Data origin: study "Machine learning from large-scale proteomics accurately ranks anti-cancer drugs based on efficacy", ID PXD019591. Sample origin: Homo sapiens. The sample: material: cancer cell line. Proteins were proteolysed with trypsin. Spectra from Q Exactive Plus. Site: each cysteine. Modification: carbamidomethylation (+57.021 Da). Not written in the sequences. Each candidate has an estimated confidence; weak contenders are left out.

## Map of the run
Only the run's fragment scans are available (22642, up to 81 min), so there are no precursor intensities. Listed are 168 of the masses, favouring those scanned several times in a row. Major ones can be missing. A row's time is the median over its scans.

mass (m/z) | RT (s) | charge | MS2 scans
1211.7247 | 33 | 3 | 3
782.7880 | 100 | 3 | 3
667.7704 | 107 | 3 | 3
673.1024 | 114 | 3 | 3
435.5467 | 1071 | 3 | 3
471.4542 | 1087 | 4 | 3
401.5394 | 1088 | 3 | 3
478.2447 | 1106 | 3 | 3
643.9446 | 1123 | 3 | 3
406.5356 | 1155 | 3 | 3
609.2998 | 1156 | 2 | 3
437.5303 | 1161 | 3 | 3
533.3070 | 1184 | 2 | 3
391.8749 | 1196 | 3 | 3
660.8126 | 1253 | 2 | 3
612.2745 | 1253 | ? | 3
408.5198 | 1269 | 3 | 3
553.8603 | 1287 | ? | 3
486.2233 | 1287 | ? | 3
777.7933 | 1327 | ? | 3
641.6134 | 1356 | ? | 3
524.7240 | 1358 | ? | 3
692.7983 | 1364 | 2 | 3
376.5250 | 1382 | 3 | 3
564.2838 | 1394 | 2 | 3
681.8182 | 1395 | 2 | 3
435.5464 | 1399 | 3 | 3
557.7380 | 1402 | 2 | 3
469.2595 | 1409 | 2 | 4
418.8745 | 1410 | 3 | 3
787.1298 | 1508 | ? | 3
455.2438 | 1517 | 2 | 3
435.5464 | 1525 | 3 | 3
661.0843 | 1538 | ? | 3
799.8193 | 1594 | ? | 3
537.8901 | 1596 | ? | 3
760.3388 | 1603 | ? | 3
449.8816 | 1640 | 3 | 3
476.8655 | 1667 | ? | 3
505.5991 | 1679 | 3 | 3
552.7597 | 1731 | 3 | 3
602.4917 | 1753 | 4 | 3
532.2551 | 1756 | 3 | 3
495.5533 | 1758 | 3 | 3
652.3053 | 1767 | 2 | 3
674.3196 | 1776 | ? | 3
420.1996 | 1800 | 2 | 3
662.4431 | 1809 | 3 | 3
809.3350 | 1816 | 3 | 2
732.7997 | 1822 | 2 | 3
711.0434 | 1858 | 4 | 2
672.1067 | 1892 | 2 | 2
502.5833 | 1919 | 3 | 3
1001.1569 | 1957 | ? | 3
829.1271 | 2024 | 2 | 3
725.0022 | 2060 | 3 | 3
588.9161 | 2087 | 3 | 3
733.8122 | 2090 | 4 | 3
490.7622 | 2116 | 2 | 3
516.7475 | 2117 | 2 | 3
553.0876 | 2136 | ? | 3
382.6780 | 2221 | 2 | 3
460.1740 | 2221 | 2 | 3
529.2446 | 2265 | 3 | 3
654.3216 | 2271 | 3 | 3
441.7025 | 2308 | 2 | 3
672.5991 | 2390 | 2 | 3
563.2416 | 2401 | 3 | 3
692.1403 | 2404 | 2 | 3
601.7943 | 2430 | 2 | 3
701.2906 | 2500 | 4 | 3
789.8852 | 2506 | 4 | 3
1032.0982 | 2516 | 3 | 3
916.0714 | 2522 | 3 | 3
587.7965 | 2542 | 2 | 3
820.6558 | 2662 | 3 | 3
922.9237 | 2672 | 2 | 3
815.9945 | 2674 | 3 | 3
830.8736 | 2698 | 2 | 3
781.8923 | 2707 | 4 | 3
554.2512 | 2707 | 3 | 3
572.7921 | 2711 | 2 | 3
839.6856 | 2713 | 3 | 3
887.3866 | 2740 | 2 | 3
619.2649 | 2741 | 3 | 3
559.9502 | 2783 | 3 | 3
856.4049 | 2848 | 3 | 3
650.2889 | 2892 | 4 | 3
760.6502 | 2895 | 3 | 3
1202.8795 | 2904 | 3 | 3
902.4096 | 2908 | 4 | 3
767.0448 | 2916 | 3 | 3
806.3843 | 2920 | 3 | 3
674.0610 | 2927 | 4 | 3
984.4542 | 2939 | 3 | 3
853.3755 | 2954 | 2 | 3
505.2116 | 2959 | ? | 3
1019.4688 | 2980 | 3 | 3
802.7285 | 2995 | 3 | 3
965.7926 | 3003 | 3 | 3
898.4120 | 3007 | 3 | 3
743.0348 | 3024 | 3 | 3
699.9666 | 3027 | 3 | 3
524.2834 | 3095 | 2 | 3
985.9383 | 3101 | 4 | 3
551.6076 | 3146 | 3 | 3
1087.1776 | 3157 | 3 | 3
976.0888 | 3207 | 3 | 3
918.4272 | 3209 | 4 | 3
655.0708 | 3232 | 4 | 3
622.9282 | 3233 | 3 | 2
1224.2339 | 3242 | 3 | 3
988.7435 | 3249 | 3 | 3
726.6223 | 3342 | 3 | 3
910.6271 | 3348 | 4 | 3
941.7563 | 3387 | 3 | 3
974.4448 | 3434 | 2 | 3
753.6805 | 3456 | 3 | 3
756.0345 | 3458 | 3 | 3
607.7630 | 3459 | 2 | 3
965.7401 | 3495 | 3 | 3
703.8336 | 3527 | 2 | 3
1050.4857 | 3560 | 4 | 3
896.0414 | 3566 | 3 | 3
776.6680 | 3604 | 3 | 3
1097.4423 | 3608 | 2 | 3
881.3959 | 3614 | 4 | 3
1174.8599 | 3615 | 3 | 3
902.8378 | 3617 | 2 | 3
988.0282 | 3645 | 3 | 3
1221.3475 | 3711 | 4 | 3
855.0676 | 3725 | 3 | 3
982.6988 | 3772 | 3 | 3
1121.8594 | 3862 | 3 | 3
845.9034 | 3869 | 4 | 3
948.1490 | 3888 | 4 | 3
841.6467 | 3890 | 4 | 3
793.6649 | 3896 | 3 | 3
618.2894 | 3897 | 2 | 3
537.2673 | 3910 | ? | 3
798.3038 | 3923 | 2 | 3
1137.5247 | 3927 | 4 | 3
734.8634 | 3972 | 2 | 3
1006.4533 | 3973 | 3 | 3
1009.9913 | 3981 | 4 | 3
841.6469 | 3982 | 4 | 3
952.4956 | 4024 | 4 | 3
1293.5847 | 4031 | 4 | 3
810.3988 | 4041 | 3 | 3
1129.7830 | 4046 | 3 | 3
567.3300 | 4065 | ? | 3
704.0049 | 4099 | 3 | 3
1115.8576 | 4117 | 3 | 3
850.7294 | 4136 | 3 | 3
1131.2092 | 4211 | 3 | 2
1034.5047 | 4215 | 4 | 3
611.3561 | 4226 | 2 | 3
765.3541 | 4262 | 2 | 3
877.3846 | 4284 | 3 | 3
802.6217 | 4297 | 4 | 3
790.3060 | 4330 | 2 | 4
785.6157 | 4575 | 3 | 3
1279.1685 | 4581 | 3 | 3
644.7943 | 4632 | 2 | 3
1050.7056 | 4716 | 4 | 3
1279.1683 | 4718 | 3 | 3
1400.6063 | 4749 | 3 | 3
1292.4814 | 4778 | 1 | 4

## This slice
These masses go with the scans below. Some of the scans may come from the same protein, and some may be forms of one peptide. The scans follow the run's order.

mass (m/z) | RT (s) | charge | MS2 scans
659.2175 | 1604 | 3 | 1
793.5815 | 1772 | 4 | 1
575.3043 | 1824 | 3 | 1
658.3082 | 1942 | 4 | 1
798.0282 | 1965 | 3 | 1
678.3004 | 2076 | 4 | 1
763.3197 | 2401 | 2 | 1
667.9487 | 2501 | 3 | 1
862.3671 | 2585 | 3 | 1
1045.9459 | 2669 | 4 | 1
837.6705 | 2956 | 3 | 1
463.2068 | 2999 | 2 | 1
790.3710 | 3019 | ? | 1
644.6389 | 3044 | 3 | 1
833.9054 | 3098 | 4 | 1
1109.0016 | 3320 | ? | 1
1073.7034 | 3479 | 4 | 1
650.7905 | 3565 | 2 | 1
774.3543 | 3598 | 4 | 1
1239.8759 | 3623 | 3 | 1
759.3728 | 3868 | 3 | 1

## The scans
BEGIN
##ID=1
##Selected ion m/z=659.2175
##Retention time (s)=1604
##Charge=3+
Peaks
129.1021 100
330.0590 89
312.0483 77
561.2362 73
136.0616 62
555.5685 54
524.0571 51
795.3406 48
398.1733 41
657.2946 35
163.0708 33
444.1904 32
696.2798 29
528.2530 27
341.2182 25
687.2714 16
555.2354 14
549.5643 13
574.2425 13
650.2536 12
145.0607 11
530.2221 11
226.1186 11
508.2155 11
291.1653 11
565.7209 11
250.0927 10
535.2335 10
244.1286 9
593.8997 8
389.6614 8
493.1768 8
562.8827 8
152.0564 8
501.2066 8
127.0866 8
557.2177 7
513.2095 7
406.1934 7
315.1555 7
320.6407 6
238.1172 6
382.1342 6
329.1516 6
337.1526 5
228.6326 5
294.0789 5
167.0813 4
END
Ion assignments:
163.0708  y2 +SG
291.1653  y3 +K
406.1934  y4 +D
535.2335  y5 +E
650.2536  y6 +D
493.1768  y9++ +PGT(+79.97)
528.2530  b4
657.2946  b5 +E
329.1516  b5++
145.0607  y2-H2O
444.1904  y9-H3PO4++
320.6407  b5-NH3++
Suggested sequence: KFDHES(+79.97)S(+79.97)PGT(+79.97)DEDKSG
Probability correct: 0.98
Protein: Peptidyl-prolyl cis-trans isomerase G (PPIG, Q13427)

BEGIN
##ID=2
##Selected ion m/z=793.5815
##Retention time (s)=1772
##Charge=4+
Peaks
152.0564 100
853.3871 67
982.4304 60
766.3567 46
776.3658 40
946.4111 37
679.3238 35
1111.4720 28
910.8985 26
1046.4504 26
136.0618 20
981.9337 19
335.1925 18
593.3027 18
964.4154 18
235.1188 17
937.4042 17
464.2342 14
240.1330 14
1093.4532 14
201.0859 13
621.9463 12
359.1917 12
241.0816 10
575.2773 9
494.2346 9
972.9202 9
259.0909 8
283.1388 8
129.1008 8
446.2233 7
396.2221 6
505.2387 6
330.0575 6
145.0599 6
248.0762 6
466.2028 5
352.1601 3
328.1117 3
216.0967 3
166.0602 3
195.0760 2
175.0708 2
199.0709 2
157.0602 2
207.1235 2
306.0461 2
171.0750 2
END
Ion assignments:
335.1925  y3 +TSK
464.2342  y4 +E
679.3238  y6 +SQ
766.3567  y7 +S
853.3871  y8 +S
982.4304  y9 +E
1111.4720  y10 +E
145.0599  b2 +GS
359.1917  b4 +LT
593.3027  b6 +PH
129.1008  y1-H2O
446.2233  y4-H2O
964.4154  y9-H2O
1093.4532  y10-H2O
240.1330  b3-H2O
910.8985  b18-H3PO4++
946.4111  b19-H3PO4++
981.9337  b20-H3PO4++
1046.4504  b21-H3PO4++
157.0602  SS-H2O internal
175.0708  SS internal
201.0859  AE internal
207.1235  PH-CO internal
216.0967  SQ internal
235.1188  PH internal
241.0816  EE-H2O internal
259.0909  EE internal
Suggested sequence: GSLTPHPAACDKDGQTDS(+79.97)AAEESSSQETSK
Probability correct: 0.45
Lower-ranked matches: GSLTPHPAACDKDGQT(+79.97)DSAAEESSSQETSK - 0.40
The site of the modification is ambiguous.
Protein: Peregrin (BRPF1, P55201)

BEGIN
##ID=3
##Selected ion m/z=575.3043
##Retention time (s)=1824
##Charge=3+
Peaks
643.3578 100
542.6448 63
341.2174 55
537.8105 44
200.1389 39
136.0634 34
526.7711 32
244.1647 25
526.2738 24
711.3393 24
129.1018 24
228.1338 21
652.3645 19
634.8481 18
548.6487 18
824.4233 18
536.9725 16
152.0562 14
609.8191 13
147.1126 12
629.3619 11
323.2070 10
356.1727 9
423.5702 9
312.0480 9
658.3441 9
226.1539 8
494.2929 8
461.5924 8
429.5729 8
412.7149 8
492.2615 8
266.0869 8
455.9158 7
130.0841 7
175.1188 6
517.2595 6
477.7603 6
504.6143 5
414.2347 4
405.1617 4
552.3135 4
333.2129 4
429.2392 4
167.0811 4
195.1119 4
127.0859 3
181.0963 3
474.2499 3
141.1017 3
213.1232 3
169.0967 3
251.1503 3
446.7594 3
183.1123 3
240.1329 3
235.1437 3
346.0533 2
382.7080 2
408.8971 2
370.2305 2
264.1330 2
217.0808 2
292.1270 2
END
Ion assignments:
147.1126  y1 +K
244.1647  y2 +P
341.2174  y3 +P
228.1338  y4++ +N
552.3135  y5 +P
370.2305  b3 +RGR
382.7080  b7++
446.7594  b8++ +K
129.1018  y1-H2O
130.0841  y1-NH3
226.1539  y2-H2O
323.2070  y3-H2O
494.2929  b9-H2O++
537.8105  b10-H3PO4++
643.3578  b12-H3PO4++
542.6448  p-H3PO4+++
141.1017  PA-CO internal
169.0967  PA internal
195.1119  PP internal
Suggested sequence: RGRPPAEKLS(+79.97)PNPPK
Probability correct: 0.99
Protein: SWI/SNF-related matrix-associated actin-dependent regulator of chromatin subfamily A member 2 (SMARCA2, P51531)

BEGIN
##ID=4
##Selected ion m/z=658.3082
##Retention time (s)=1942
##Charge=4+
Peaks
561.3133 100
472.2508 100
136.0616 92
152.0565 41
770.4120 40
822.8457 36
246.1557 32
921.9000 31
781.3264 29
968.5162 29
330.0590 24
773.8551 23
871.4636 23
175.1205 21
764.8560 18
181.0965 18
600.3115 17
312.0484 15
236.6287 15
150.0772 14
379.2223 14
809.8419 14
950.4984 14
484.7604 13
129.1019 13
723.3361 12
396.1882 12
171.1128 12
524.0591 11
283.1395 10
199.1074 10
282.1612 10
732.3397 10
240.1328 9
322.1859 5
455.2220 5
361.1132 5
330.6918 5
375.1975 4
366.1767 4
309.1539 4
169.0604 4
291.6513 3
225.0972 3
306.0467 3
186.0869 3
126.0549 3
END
Ion assignments:
175.1205  y1 +R
246.1557  y2 +A
375.1975  y3 +E
472.2508  y4 +P
236.6287  y4++
600.3115  y5 +Q
770.4120  y7 +LG
871.4636  y8 +T
968.5162  y9 +P
484.7604  y9++
240.1328  b2 +(-17.03)-QK
781.3264  b14++
455.2220  y4-NH3
291.6513  y5-H2O++
950.4984  y9-H2O
309.1539  b3-H2O
396.1882  b4-H3PO4
732.3397  b14-H3PO4++
822.8457  b15-H2O++
921.9000  b17-H2O++
171.1128  LG internal
181.0965  TP-H2O internal
186.0869  GQ internal
199.1074  TP internal
225.0972  HS internal
283.1395  PGQ internal
Suggested sequence: (-17.03)-QKSS(+79.97)PVNNHHSPGQTPTLGQPEAR
Probability correct: 0.40
Lower-ranked matches: (-17.03)-QKSSPVNNHHS(+79.97)PGQTPTLGQPEAR - 0.30; (-17.03)-QKS(+79.97)SPVNNHHSPGQTPTLGQPEAR - 0.20
The site of the modification is ambiguous.
Protein: Centrosomal protein of 170 kDa (CEP170, Q5SW79) (or a close relative)

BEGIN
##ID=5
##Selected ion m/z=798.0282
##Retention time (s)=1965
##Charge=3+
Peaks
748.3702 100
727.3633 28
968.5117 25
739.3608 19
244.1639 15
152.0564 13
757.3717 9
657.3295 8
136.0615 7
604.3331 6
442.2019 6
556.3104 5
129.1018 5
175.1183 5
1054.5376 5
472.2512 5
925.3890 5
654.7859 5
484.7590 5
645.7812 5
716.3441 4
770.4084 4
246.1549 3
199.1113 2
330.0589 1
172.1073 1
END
Ion assignments:
175.1183  y1 +R
246.1549  y2 +A
472.2512  y4 +PE
657.3295  y6 +GQ
770.4084  y7 +L
968.5117  y9 +PT
484.7590  y9++
Suggested sequence: SSPVNN(+0.98)HHSPGQT(+79.97)PTLGQPEAR
Probability correct: 0.40
Lower-ranked matches: SSPVN(+0.98)NHHSPGQT(+79.97)PTLGQPEAR - 0.35; something unlisted - 0.25
Protein: Centrosomal protein of 170 kDa (CEP170, Q5SW79) (or a close relative), if the peptide is right

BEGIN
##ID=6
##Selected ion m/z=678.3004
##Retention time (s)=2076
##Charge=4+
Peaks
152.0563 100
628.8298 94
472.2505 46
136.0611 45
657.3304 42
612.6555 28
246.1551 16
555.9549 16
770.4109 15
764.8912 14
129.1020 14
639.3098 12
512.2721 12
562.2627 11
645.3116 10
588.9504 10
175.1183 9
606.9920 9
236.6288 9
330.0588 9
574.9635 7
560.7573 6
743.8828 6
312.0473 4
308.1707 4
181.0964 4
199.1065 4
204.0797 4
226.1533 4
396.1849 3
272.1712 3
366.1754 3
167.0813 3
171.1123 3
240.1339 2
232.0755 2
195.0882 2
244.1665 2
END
Ion assignments:
175.1183  y1 +R
246.1551  y2 +A
472.2505  y4 +PE
236.6288  y4++
657.3304  y6 +GQ
770.4109  y7 +L
240.1339  b2 +(-17.03)-QK
396.1849  b4-H3PO4
Suggested sequence: (-17.03)-QKSS(+79.97)PVNNHHS(+79.97)PGQTPTLGQPEAR
Probability correct: 0.25
Lower-ranked matches: (-17.03)-QKSS(+79.97)PVNNHHSPGQT(+79.97)PTLGQPEAR - 0.25; (-17.03)-QKSSPVNNHHS(+79.97)PGQT(+79.97)PTLGQPEAR - 0.15; (-17.03)-QKS(+79.97)SPVNNHHS(+79.97)PGQTPTLGQPEAR - 0.10; something unlisted - 0.25
The site of the modification is ambiguous.
Protein: Centrosomal protein of 170 kDa (CEP170, Q5SW79) (or a close relative), if the peptide is right

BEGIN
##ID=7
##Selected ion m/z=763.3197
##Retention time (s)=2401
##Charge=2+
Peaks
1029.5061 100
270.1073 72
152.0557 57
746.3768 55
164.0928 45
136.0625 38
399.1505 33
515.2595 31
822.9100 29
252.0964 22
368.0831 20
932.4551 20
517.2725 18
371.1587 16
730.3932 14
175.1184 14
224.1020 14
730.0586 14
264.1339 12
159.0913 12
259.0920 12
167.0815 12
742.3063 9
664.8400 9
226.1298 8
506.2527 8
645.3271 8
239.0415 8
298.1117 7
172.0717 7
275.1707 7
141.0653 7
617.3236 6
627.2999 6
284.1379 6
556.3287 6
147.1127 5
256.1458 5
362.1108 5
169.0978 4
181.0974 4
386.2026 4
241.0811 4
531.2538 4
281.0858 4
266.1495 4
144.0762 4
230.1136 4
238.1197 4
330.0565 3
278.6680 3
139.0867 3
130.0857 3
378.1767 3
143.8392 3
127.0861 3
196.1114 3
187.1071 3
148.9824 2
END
Ion assignments:
147.1127  y1 +K
275.1707  y2 +Q
517.2725  y4 +NQ
645.3271  y5 +Q
746.3768  y6 +T
932.4551  y7 +W
1029.5061  y8 +P
515.2595  y8++
239.0415  b2 +S(+79.97)A
368.0831  b3 +E
130.0857  y1-NH3
386.2026  y3-NH3
506.2527  y8-H2O++
141.0653  b2-H3PO4
270.1073  b3-H3PO4
399.1505  b4-H3PO4
230.1136  TQ internal
241.0811  EE-H2O internal
256.1458  PW-CO internal
259.0920  EE internal
284.1379  PW internal
159.0913  W immonium
Suggested sequence: S(+79.97)AEEPWTQNQQK
Probability correct: 0.99
Protein: DnaJ homolog subfamily C member 1 (DNAJC1, Q96KC8)

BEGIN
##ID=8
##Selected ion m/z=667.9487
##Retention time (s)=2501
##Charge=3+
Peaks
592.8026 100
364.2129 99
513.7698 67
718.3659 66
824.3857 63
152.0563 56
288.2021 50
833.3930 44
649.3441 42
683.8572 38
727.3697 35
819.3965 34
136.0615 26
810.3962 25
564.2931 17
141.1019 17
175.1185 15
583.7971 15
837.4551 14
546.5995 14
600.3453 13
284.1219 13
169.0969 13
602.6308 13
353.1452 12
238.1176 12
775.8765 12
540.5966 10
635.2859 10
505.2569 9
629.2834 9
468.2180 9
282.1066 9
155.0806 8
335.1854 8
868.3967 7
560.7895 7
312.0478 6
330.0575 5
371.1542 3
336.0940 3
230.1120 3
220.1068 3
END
Ion assignments:
175.1185  y1 +R
288.2021  y2 +L
364.2129  y6++
513.7698  y9++ +PSD
564.2931  y10++ +T
592.8026  y11++ +G
649.3441  y12++ +L
169.0969  b2 +AP
336.0940  b3 +S(+79.97)
505.2569  y9-NH3++
583.7971  y11-H2O++
683.8572  y13-H3PO4++
727.3697  y14-H3PO4++
238.1176  b3-H3PO4
353.1452  b4-H3PO4
141.1019  a2
635.2859  p-H3PO4+++
Suggested sequence: APS(+79.97)DSS(+79.97)LGTPSDGRPELR
Probability correct: 0.90
Lower-ranked matches: APS(+79.97)DS(+79.97)SLGTPSDGRPELR - 0.05
The site of the modification is ambiguous.
Protein: Cdc42-interacting protein 4 (TRIP10, Q15642)

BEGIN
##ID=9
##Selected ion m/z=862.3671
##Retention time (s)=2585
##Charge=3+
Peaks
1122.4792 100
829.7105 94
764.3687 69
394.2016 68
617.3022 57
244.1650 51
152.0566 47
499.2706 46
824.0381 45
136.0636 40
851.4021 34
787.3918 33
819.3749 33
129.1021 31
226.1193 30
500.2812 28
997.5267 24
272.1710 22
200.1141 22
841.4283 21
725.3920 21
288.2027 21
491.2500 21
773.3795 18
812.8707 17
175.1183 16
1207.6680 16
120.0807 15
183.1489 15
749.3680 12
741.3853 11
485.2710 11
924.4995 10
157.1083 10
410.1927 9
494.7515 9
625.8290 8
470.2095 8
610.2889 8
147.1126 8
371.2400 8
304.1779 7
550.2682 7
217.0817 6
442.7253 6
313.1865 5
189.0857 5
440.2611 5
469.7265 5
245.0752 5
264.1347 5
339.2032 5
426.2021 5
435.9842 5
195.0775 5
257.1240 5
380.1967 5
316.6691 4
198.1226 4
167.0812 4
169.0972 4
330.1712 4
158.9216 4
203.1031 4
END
Ion assignments:
147.1126  y1 +K
244.1650  y2 +P
470.2095  y8++
304.1779  b2 +RF
617.3022  b5 +PTD
851.4021  b7 +YA
426.2021  b7++
469.7265  b8++ +S
129.1021  y1-H2O
313.1865  y3-H3PO4
841.4283  y8-H3PO4
494.7515  y9-H3PO4++
1122.4792  b20-H3PO4++
829.7105  p-H3PO4+++
120.0807  F immonium
Suggested sequence: RFPTDYASTSEDEFGSNRNS(+79.97)PK
Probability correct: 0.85
Lower-ranked matches: something unlisted - 0.15
Protein: Centrosomal protein of 170 kDa (CEP170, Q5SW79)

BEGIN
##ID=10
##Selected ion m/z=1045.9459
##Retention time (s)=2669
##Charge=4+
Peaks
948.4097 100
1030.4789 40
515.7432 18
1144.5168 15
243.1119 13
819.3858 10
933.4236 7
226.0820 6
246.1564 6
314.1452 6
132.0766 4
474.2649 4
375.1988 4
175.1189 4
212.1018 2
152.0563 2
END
Ion assignments:
175.1189  y1 +R
246.1564  y2 +A
375.1988  y3 +E
474.2649  y4 +V
819.3858  y7 +SEE
933.4236  y8 +N
1030.4789  y9 +P
515.7432  y9++
1144.5168  y10 +N
243.1119  b2 +NQ
314.1452  b3 +A
226.0820  b2-NH3
212.1018  NP internal
Suggested sequence: NQATS(+79.97)ATSEKDNDDDQSDKGTYTIELENPNSEEVEAR
Probability correct: 0.15
Lower-ranked matches: NQATSATSEKDNDDDQS(+79.97)DKGTYTIELENPNSEEVEAR - 0.15; NQATSATS(+79.97)EKDNDDDQSDKGTYTIELENPNSEEVEAR - 0.15; NQATSATSEKDNDDDQSDKGTYT(+79.97)IELENPNSEEVEAR - 0.10; something unlisted - 0.45
The site of the modification is ambiguous.
Protein: Centrosomal protein of 170 kDa (CEP170, Q5SW79), if the peptide is right

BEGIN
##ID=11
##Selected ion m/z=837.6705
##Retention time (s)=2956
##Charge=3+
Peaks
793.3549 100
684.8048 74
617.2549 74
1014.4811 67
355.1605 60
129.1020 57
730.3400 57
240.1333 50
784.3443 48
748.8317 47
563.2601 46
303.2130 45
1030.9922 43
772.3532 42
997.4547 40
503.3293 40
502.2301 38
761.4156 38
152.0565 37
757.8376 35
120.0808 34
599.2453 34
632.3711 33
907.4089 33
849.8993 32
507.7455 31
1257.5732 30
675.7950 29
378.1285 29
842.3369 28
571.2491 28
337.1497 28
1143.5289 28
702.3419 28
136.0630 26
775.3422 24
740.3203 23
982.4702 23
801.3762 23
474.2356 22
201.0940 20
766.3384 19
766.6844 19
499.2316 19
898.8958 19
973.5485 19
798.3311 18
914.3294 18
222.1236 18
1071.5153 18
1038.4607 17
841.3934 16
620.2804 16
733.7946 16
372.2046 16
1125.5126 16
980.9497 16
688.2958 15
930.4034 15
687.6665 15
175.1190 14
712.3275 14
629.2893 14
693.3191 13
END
Ion assignments:
303.2130  y2 +RK
503.3293  y4 +SL
632.3711  y5 +E
761.4156  y6 +E
240.1333  b2 +(-17.03)-QK
355.1605  b3 +D
502.2301  b4 +F
617.2549  b5 +D
730.3400  b6 +I
801.3762  b7 +A
129.1020  y1-H2O
372.2046  y6-H2O++
842.3369  y14-H3PO4++
222.1236  b2-H2O
337.1497  b3-H2O
599.2453  b5-H2O
712.3275  b6-H2O
784.3443  b7-NH3
474.2356  a4
702.3419  a6
378.1285  DFD internal
120.0808  F immonium
Suggested sequence: (-17.03)-QKDFDIAEQNES(+79.97)S(+79.97)DEESLRK
Probability correct: 0.99
Protein: DnaJ homolog subfamily C member 1 (DNAJC1, Q96KC8)

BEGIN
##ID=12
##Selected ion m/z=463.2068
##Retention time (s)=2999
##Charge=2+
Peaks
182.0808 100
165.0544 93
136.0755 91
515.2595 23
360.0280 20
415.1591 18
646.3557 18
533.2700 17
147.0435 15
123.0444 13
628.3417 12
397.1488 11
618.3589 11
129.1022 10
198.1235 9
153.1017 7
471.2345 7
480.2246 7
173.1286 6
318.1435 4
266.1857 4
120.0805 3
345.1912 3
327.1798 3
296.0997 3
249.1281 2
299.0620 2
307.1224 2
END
Ion assignments:
182.0808  y1 +Y
296.0997  b2 +KS(+79.97)
198.1235  b2-H3PO4
345.1912  b3-H3PO4
533.2700  b5-H3PO4
307.1224  b5-H2O++
646.3557  b6-H3PO4
120.0805  F immonium
136.0755  Y immonium
Suggested sequence: KS(+79.97)FTSLY
Probability correct: 0.80
Lower-ranked matches: KSFTS(+79.97)LY - 0.10; KSFT(+79.97)SLY - 0.05
The site of the modification is ambiguous.
Protein: Centrosomal protein of 170 kDa (CEP170, Q5SW79)

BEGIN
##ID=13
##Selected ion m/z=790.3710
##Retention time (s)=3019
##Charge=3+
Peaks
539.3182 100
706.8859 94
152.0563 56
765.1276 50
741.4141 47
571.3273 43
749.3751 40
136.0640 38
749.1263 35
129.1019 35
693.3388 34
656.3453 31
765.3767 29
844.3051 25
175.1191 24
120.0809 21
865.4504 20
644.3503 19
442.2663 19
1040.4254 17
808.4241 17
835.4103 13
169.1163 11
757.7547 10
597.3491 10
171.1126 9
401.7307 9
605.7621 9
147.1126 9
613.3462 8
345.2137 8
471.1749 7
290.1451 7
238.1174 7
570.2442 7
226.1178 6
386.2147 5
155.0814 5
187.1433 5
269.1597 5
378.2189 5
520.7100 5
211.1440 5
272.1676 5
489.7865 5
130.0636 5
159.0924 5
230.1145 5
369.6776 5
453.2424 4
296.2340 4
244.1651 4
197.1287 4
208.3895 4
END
Ion assignments:
147.1126  y1 +K
345.2137  y3 +PT
442.2663  y4 +P
539.3182  y5 +P
844.3051  b7
1040.4254  b9 +PV
129.1019  y1-H2O
656.3453  y13-H2O++
471.1749  DEPE internal
Suggested sequence: M(+15.99)PDEPEEPVVAVSS(+79.97)PAVPPPTK
Probability correct: 0.55
Lower-ranked matches: M(+15.99)PDEPEEPVVAVS(+79.97)SPAVPPPTK - 0.35
The site of the modification is ambiguous.
Protein: Bromodomain-containing protein 4 (BRD4, O60885)

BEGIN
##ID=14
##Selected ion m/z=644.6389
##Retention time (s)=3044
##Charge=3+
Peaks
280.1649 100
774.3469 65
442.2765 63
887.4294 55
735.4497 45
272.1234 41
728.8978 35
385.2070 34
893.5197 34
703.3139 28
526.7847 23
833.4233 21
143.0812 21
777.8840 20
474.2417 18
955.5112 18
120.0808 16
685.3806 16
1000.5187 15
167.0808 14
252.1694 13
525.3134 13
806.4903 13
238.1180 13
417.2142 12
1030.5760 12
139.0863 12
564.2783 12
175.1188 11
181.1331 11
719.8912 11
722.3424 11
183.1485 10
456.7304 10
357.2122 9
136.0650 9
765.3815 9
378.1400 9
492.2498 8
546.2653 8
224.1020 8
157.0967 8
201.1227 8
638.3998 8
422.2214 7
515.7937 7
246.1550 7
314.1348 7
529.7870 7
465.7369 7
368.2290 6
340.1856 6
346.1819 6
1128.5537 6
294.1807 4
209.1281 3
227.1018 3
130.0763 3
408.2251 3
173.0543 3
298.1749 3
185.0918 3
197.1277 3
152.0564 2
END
Ion assignments:
175.1188  y1 +R
246.1550  y2 +A
442.2765  y4 +PV
833.4233  y7 +PLT(+79.97)
417.2142  y7++
1128.5537  y10 +HSA
777.8840  y14++
378.1400  b3 +S(+79.97)PI
525.3134  y5-H3PO4
638.3998  y6-H3PO4
735.4497  y7-H3PO4
368.2290  y7-H3PO4++
806.4903  y8-H3PO4
887.4294  y8-NH3
893.5197  y9-H3PO4
1030.5760  y10-H3PO4
515.7937  y10-H3PO4++
685.3806  y13-H3PO4++
728.8978  y14-H3PO4++
167.0808  b2-H3PO4
280.1649  b3-H3PO4
422.2214  b8-H3PO4++
465.7369  b9-H3PO4++
157.0967  SP-CO internal
185.0918  SP internal
197.1277  PV internal
201.1227  IS internal
227.1018  PE internal
298.1749  PIS internal
314.1348  SPE internal
340.1856  PEL internal
564.2783  PELHS internal
Suggested sequence: S(+79.97)PISPELHSAPLT(+79.97)PVAR
Probability correct: 0.99
Protein: KAT8 regulatory NSL complex subunit 1 (KANSL1, Q7Z3B3)

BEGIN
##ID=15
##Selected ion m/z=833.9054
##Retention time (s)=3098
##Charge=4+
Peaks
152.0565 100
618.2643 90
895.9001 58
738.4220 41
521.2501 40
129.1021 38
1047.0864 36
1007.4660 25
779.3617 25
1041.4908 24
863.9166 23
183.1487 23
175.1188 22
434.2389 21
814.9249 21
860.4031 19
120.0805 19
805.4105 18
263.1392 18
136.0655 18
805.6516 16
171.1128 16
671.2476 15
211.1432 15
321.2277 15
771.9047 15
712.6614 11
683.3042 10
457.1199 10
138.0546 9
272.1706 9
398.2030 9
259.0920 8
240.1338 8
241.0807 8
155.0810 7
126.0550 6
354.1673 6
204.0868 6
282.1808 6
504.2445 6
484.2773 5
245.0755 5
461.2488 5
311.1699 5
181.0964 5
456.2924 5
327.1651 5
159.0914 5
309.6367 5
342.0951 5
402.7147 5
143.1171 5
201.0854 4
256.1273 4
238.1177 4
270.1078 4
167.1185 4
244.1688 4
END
Ion assignments:
175.1188  y1 +R
618.2643  y5
309.6367  y5++
860.4031  y7 +NK
1007.4660  y8 +F
504.2445  y8++
895.9001  y15++
771.9047  b13++
321.2277  b3-H2O
671.2476  PEAEED internal
120.0805  F immonium
Suggested sequence: KPLS(+79.97)PVRDNIQLTPEAEEDIFNKPECGR
Probability correct: 0.50
Lower-ranked matches: KPLSPVRDNIQLT(+79.97)PEAEEDIFNKPECGR - 0.10; something unlisted - 0.40
The site of the modification is ambiguous.
Protein: Exonuclease 1 (EXO1, Q9UQ84), if the peptide is right

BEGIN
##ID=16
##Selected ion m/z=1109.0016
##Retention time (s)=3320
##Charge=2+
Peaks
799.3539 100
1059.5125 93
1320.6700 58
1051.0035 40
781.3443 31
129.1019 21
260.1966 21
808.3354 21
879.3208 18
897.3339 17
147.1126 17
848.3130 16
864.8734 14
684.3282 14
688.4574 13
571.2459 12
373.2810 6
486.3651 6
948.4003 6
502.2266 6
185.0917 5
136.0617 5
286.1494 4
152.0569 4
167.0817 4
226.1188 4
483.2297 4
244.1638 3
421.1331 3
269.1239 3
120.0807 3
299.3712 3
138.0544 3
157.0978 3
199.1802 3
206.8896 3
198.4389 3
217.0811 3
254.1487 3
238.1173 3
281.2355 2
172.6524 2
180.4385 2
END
Ion assignments:
147.1126  y1 +K
260.1966  y2 +L
373.2810  y3 +I
486.3651  y4 +L
688.4574  y6 +TT
1320.6700  y12
286.1494  b2 +ER
502.2266  b4 +SE
897.3339  b7 +S(+79.97)LD
129.1019  y1-H2O
269.1239  b2-NH3
571.2459  b5-H3PO4
684.3282  b6-H3PO4
799.3539  b7-H3PO4
879.3208  b7-H2O
217.0811  SE internal
Suggested sequence: ERSES(+79.97)LDPDSSMDTTLILK
Probability correct: 0.95
Protein: Centrosomal protein of 170 kDa (CEP170, Q5SW79)

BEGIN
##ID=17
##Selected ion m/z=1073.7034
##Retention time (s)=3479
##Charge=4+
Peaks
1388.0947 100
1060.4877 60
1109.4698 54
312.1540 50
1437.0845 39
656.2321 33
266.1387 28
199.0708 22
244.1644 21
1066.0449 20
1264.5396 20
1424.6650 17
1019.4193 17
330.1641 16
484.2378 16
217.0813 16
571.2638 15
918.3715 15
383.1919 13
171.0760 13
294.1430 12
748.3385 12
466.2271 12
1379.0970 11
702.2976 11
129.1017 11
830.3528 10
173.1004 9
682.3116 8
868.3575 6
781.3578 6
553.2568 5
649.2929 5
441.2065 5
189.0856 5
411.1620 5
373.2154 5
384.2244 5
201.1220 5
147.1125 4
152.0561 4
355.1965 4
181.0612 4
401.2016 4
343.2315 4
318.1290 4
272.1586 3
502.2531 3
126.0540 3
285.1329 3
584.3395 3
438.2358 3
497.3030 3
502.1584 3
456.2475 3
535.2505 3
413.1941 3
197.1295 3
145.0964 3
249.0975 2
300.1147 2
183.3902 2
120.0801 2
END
Ion assignments:
147.1125  y1 +K
244.1644  y2 +P
411.1620  y3 +S(+79.97)
682.3116  y6 +SLA
830.3528  y14++
1109.4698  y19++
1437.0845  y25++
217.0813  b2 +ES
330.1641  b3 +L
401.2016  b4 +A
502.2531  b5 +T
129.1017  y1-H2O
384.2244  y4-H3PO4
497.3030  y5-H3PO4
584.3395  y6-H3PO4
1424.6650  y13-H3PO4
781.3578  y14-H3PO4++
1060.4877  y19-H3PO4++
1388.0947  y25-H3PO4++
199.0708  b2-H2O
312.1540  b3-H2O
383.1919  b4-H2O
484.2378  b5-H2O
571.2638  b6-H2O
189.0856  a2
201.1220  SL internal
272.1586  SLA internal
285.1329  FH internal
318.1290  TSE internal
413.1941  FHQ internal
502.1584  PCED internal
656.2321  PGPCED internal
120.0801  F immonium
Suggested sequence: ESLATSEMSAFHQPGPCEDPSCLTHGDYYDNLSLAS(+79.97)PK
Probability correct: 0.90
Protein: LIM domain-containing protein 1 (LIMD1, Q9UGP4)

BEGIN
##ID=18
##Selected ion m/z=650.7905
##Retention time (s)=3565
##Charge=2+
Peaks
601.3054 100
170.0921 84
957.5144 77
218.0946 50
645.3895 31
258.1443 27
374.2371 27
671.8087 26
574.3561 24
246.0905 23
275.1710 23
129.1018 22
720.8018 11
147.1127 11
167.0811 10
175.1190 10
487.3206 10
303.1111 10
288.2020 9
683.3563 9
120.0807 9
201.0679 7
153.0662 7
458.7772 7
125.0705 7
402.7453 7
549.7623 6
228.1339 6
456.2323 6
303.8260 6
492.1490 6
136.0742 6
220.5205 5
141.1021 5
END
Ion assignments:
147.1127  y1 +K
275.1710  y2 +Q
374.2371  y3 +V
487.3206  y4 +L
574.3561  y5 +S
645.3895  y6 +A
246.0905  b2 +NM
303.1111  b3 +G
129.1018  y1-H2O
258.1443  y2-NH3
957.5144  y9-H3PO4
218.0946  a2
228.1339  VQ internal
Suggested sequence: NMGS(+79.97)WASLVQK
Probability correct: 0.99
Protein: Bromodomain-containing protein 4 (BRD4, O60885)

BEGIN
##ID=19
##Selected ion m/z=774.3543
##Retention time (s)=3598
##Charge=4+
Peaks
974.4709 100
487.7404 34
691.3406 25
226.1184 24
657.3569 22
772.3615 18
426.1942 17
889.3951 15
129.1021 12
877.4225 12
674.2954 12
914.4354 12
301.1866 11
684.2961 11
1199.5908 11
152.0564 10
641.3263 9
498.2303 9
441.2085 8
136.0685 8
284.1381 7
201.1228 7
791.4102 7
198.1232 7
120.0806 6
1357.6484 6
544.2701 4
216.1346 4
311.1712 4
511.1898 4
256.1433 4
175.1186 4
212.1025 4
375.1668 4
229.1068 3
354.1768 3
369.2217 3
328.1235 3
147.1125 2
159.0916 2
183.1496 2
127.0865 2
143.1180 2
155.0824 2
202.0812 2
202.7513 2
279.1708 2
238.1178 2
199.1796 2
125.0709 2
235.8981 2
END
Ion assignments:
147.1125  y1 +K
301.1866  y3 +GP
544.2701  y5 +QD
691.3406  y6 +F
877.4225  y7 +W
974.4709  y8 +P
487.7404  y8++
1199.5908  y10 +PQ
202.0812  b2 +SN
129.1021  y1-H2O
328.1235  b4-H3PO4
441.2085  b5-H3PO4
498.2303  b6-H3PO4
684.2961  b8-H3PO4
127.0865  GP-CO internal
155.0824  GP internal
198.1232  PQ-CO internal
212.1025  PN internal
216.1346  SK internal
226.1184  PQ internal
256.1433  PW-CO internal
284.1381  PW internal
311.1712  PNV internal
375.1668  SGVM internal
426.1942  PNVD internal
674.2954  PWFQD internal
120.0806  F immonium
159.0916  W immonium
Suggested sequence: SNS(+79.97)GLGGEVSGVMSKPNVDPQPWFQDGPK
Probability correct: 0.70
Lower-ranked matches: S(+79.97)NSGLGGEVSGVMSKPNVDPQPWFQDGPK - 0.10; something unlisted - 0.20
The site of the modification is ambiguous.
Protein: LIM domain-containing protein 1 (LIMD1, Q9UGP4)

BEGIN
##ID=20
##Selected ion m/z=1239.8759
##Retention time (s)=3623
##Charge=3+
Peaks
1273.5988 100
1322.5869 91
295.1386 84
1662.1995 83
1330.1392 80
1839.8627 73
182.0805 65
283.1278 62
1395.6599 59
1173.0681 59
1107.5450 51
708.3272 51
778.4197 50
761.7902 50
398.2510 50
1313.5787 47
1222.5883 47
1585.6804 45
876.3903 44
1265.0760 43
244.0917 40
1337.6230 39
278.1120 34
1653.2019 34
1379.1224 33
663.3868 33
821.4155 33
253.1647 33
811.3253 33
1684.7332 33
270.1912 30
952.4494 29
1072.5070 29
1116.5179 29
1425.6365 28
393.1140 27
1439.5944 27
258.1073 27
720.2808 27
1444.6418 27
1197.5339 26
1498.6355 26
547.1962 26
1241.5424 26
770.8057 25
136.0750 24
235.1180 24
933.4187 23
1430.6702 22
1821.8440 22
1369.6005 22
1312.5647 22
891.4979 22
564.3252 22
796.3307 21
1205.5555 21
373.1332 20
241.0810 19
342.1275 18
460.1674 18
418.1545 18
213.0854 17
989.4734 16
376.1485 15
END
Ion assignments:
182.0805  y1 +Y
283.1278  y2 +T
270.1912  b2 +IR
398.2510  b3 +Q
876.3903  b7
989.4734  b8 +L
1205.5555  b10 +TD
253.1647  b2-NH3
564.3252  b5-H3PO4
663.3868  b6-H3PO4
778.4197  b7-H3PO4
891.4979  b8-H3PO4
1072.5070  b9-H2O
1222.5883  b11-H3PO4
1337.6230  b12-H3PO4
1839.8627  b17-H3PO4
1116.5179  b21-H3PO4++
1173.0681  b22-H3PO4++
373.1332  DQE internal
393.1140  QPS(+79.97) internal
418.1545  SSDQ internal
460.1674  DDQT internal
136.0750  Y immonium
Suggested sequence: IRQPS(+79.97)VDLTDDDQTSSVPHSAISDIMSSDQETY
Probability correct: 0.90
Protein: Centrosomal protein of 170 kDa (CEP170, Q5SW79)

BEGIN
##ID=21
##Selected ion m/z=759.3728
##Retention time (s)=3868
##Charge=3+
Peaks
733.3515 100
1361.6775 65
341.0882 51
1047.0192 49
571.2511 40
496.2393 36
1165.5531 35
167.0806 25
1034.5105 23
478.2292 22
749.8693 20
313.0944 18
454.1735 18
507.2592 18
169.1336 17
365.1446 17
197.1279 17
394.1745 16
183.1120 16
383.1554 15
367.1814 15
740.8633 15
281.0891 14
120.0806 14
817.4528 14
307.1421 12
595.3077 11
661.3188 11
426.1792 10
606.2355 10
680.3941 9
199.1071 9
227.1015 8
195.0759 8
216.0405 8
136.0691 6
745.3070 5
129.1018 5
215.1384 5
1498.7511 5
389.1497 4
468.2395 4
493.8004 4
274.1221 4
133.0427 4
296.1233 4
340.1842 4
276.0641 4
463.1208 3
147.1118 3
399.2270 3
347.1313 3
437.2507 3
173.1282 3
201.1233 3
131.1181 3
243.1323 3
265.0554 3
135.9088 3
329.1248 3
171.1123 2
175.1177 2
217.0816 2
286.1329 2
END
Ion assignments:
147.1118  y1 +K
307.1421  y2 +C
394.1745  y3 +S
507.2592  y4 +L
733.3515  y6 +PE
367.1814  y6++
1034.5105  y9 +STL
1165.5531  y10 +M
1361.6775  y12 +PV
1498.7511  y13 +H
749.8693  y13++
281.0891  b2 +LS(+79.97)
129.1018  y1-H2O
740.8633  y13-H2O++
183.1120  b2-H3PO4
468.2395  b5-H3PO4
680.3941  b7-H3PO4
817.4528  b8-H3PO4
169.1336  PV-CO internal
171.1123  PT-CO internal
173.1282  SL-CO internal
197.1279  PV internal
199.1071  PT internal
201.1233  SL internal
215.1384  TL internal
227.1015  PE internal
243.1323  EL internal
265.0554  S(+79.97)P internal
340.1842  LPE internal
437.2507  SLVH internal
133.0427  C(cam) immonium
Suggested sequence: LS(+79.97)PTSLVHPVMSTLPELSCK
Probability correct: 0.70
Lower-ranked matches: LSPTS(+79.97)LVHPVMSTLPELSCK - 0.25
The site of the modification is ambiguous.
Protein: LIM domain-containing protein 1 (LIMD1, Q9UGP4)

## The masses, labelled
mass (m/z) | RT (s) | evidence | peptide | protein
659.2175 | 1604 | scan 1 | KFDHES(+79.97)S(+79.97)PGT(+79.97)DEDKSG | PPIG
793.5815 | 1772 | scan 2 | GSLTPHPAACDKDGQTDS(+79.97)AAEESSSQETSK (site uncertain) | BRPF1
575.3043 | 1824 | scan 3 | RGRPPAEKLS(+79.97)PNPPK | SMARCA2
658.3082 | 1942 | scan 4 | (-17.03)-QKSS(+79.97)PVNNHHSPGQTPTLGQPEAR (site uncertain) | CEP170 (or a close relative)
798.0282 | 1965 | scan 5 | SSPVNN(+0.98)HHSPGQT(+79.97)PTLGQPEAR (only a guess) | CEP170 (or a close relative), if the peptide is right
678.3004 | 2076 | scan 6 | (-17.03)-QKSS(+79.97)PVNNHHS(+79.97)PGQTPTLGQPEAR (only a guess) | CEP170 (or a close relative), if the peptide is right
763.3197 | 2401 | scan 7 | S(+79.97)AEEPWTQNQQK | DNAJC1
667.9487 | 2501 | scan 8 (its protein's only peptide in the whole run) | APS(+79.97)DSS(+79.97)LGTPSDGRPELR (site uncertain) | TRIP10 (rests on one peptide)
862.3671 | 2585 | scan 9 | RFPTDYASTSEDEFGSNRNS(+79.97)PK | CEP170
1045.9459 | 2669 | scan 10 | NQATS(+79.97)ATSEKDNDDDQSDKGTYTIELENPNSEEVEAR (only a guess) | CEP170, if the peptide is right
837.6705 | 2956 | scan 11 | (-17.03)-QKDFDIAEQNES(+79.97)S(+79.97)DEESLRK | DNAJC1
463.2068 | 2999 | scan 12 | KS(+79.97)FTSLY (site uncertain) | CEP170
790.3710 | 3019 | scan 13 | M(+15.99)PDEPEEPVVAVSS(+79.97)PAVPPPTK (site uncertain) | BRD4
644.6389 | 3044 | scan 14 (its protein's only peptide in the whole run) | S(+79.97)PISPELHSAPLT(+79.97)PVAR | KANSL1 (rests on one peptide)
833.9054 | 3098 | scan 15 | KPLS(+79.97)PVRDNIQLTPEAEEDIFNKPECGR (only a guess) | EXO1, if the peptide is right
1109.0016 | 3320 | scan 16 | ERSES(+79.97)LDPDSSMDTTLILK | CEP170
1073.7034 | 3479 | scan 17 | ESLATSEMSAFHQPGPCEDPSCLTHGDYYDNLSLAS(+79.97)PK | LIMD1
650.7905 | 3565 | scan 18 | NMGS(+79.97)WASLVQK | BRD4
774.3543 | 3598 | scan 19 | SNS(+79.97)GLGGEVSGVMSKPNVDPQPWFQDGPK (site uncertain) | LIMD1
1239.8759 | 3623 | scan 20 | IRQPS(+79.97)VDLTDDDQTSSVPHSAISDIMSSDQETY | CEP170
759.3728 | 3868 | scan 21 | LS(+79.97)PTSLVHPVMSTLPELSCK (site uncertain) | LIMD1

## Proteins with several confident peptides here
- Scans 4, 9, 12, 16 and 20: 5 peptides of Centrosomal protein of 170 kDa (CEP170, Q5SW79). These scans cover residues 877-895, 957-963, 1015-1047, 1232-1253 and 1519-1542 of its 1584 residues. 1 of the peptides could also come from a close relative. Scans 5, 6 and 10 may belong here too.
- Scans 7 and 11: 2 peptides of DnaJ homolog subfamily C member 1 (DNAJC1, Q96KC8). These scans cover residues 468-487 and 492-503 of its 554 residues.
- Scans 13 and 18: 2 peptides of Bromodomain-containing protein 4 (BRD4, O60885). These scans cover residues 457-478 and 1198-1208 of its 1362 residues.
- Scans 17, 19 and 21: 3 peptides of LIM domain-containing protein 1 (LIMD1, Q9UGP4). These scans cover residues 152-189, 314-342 and 383-402 of its 676 residues.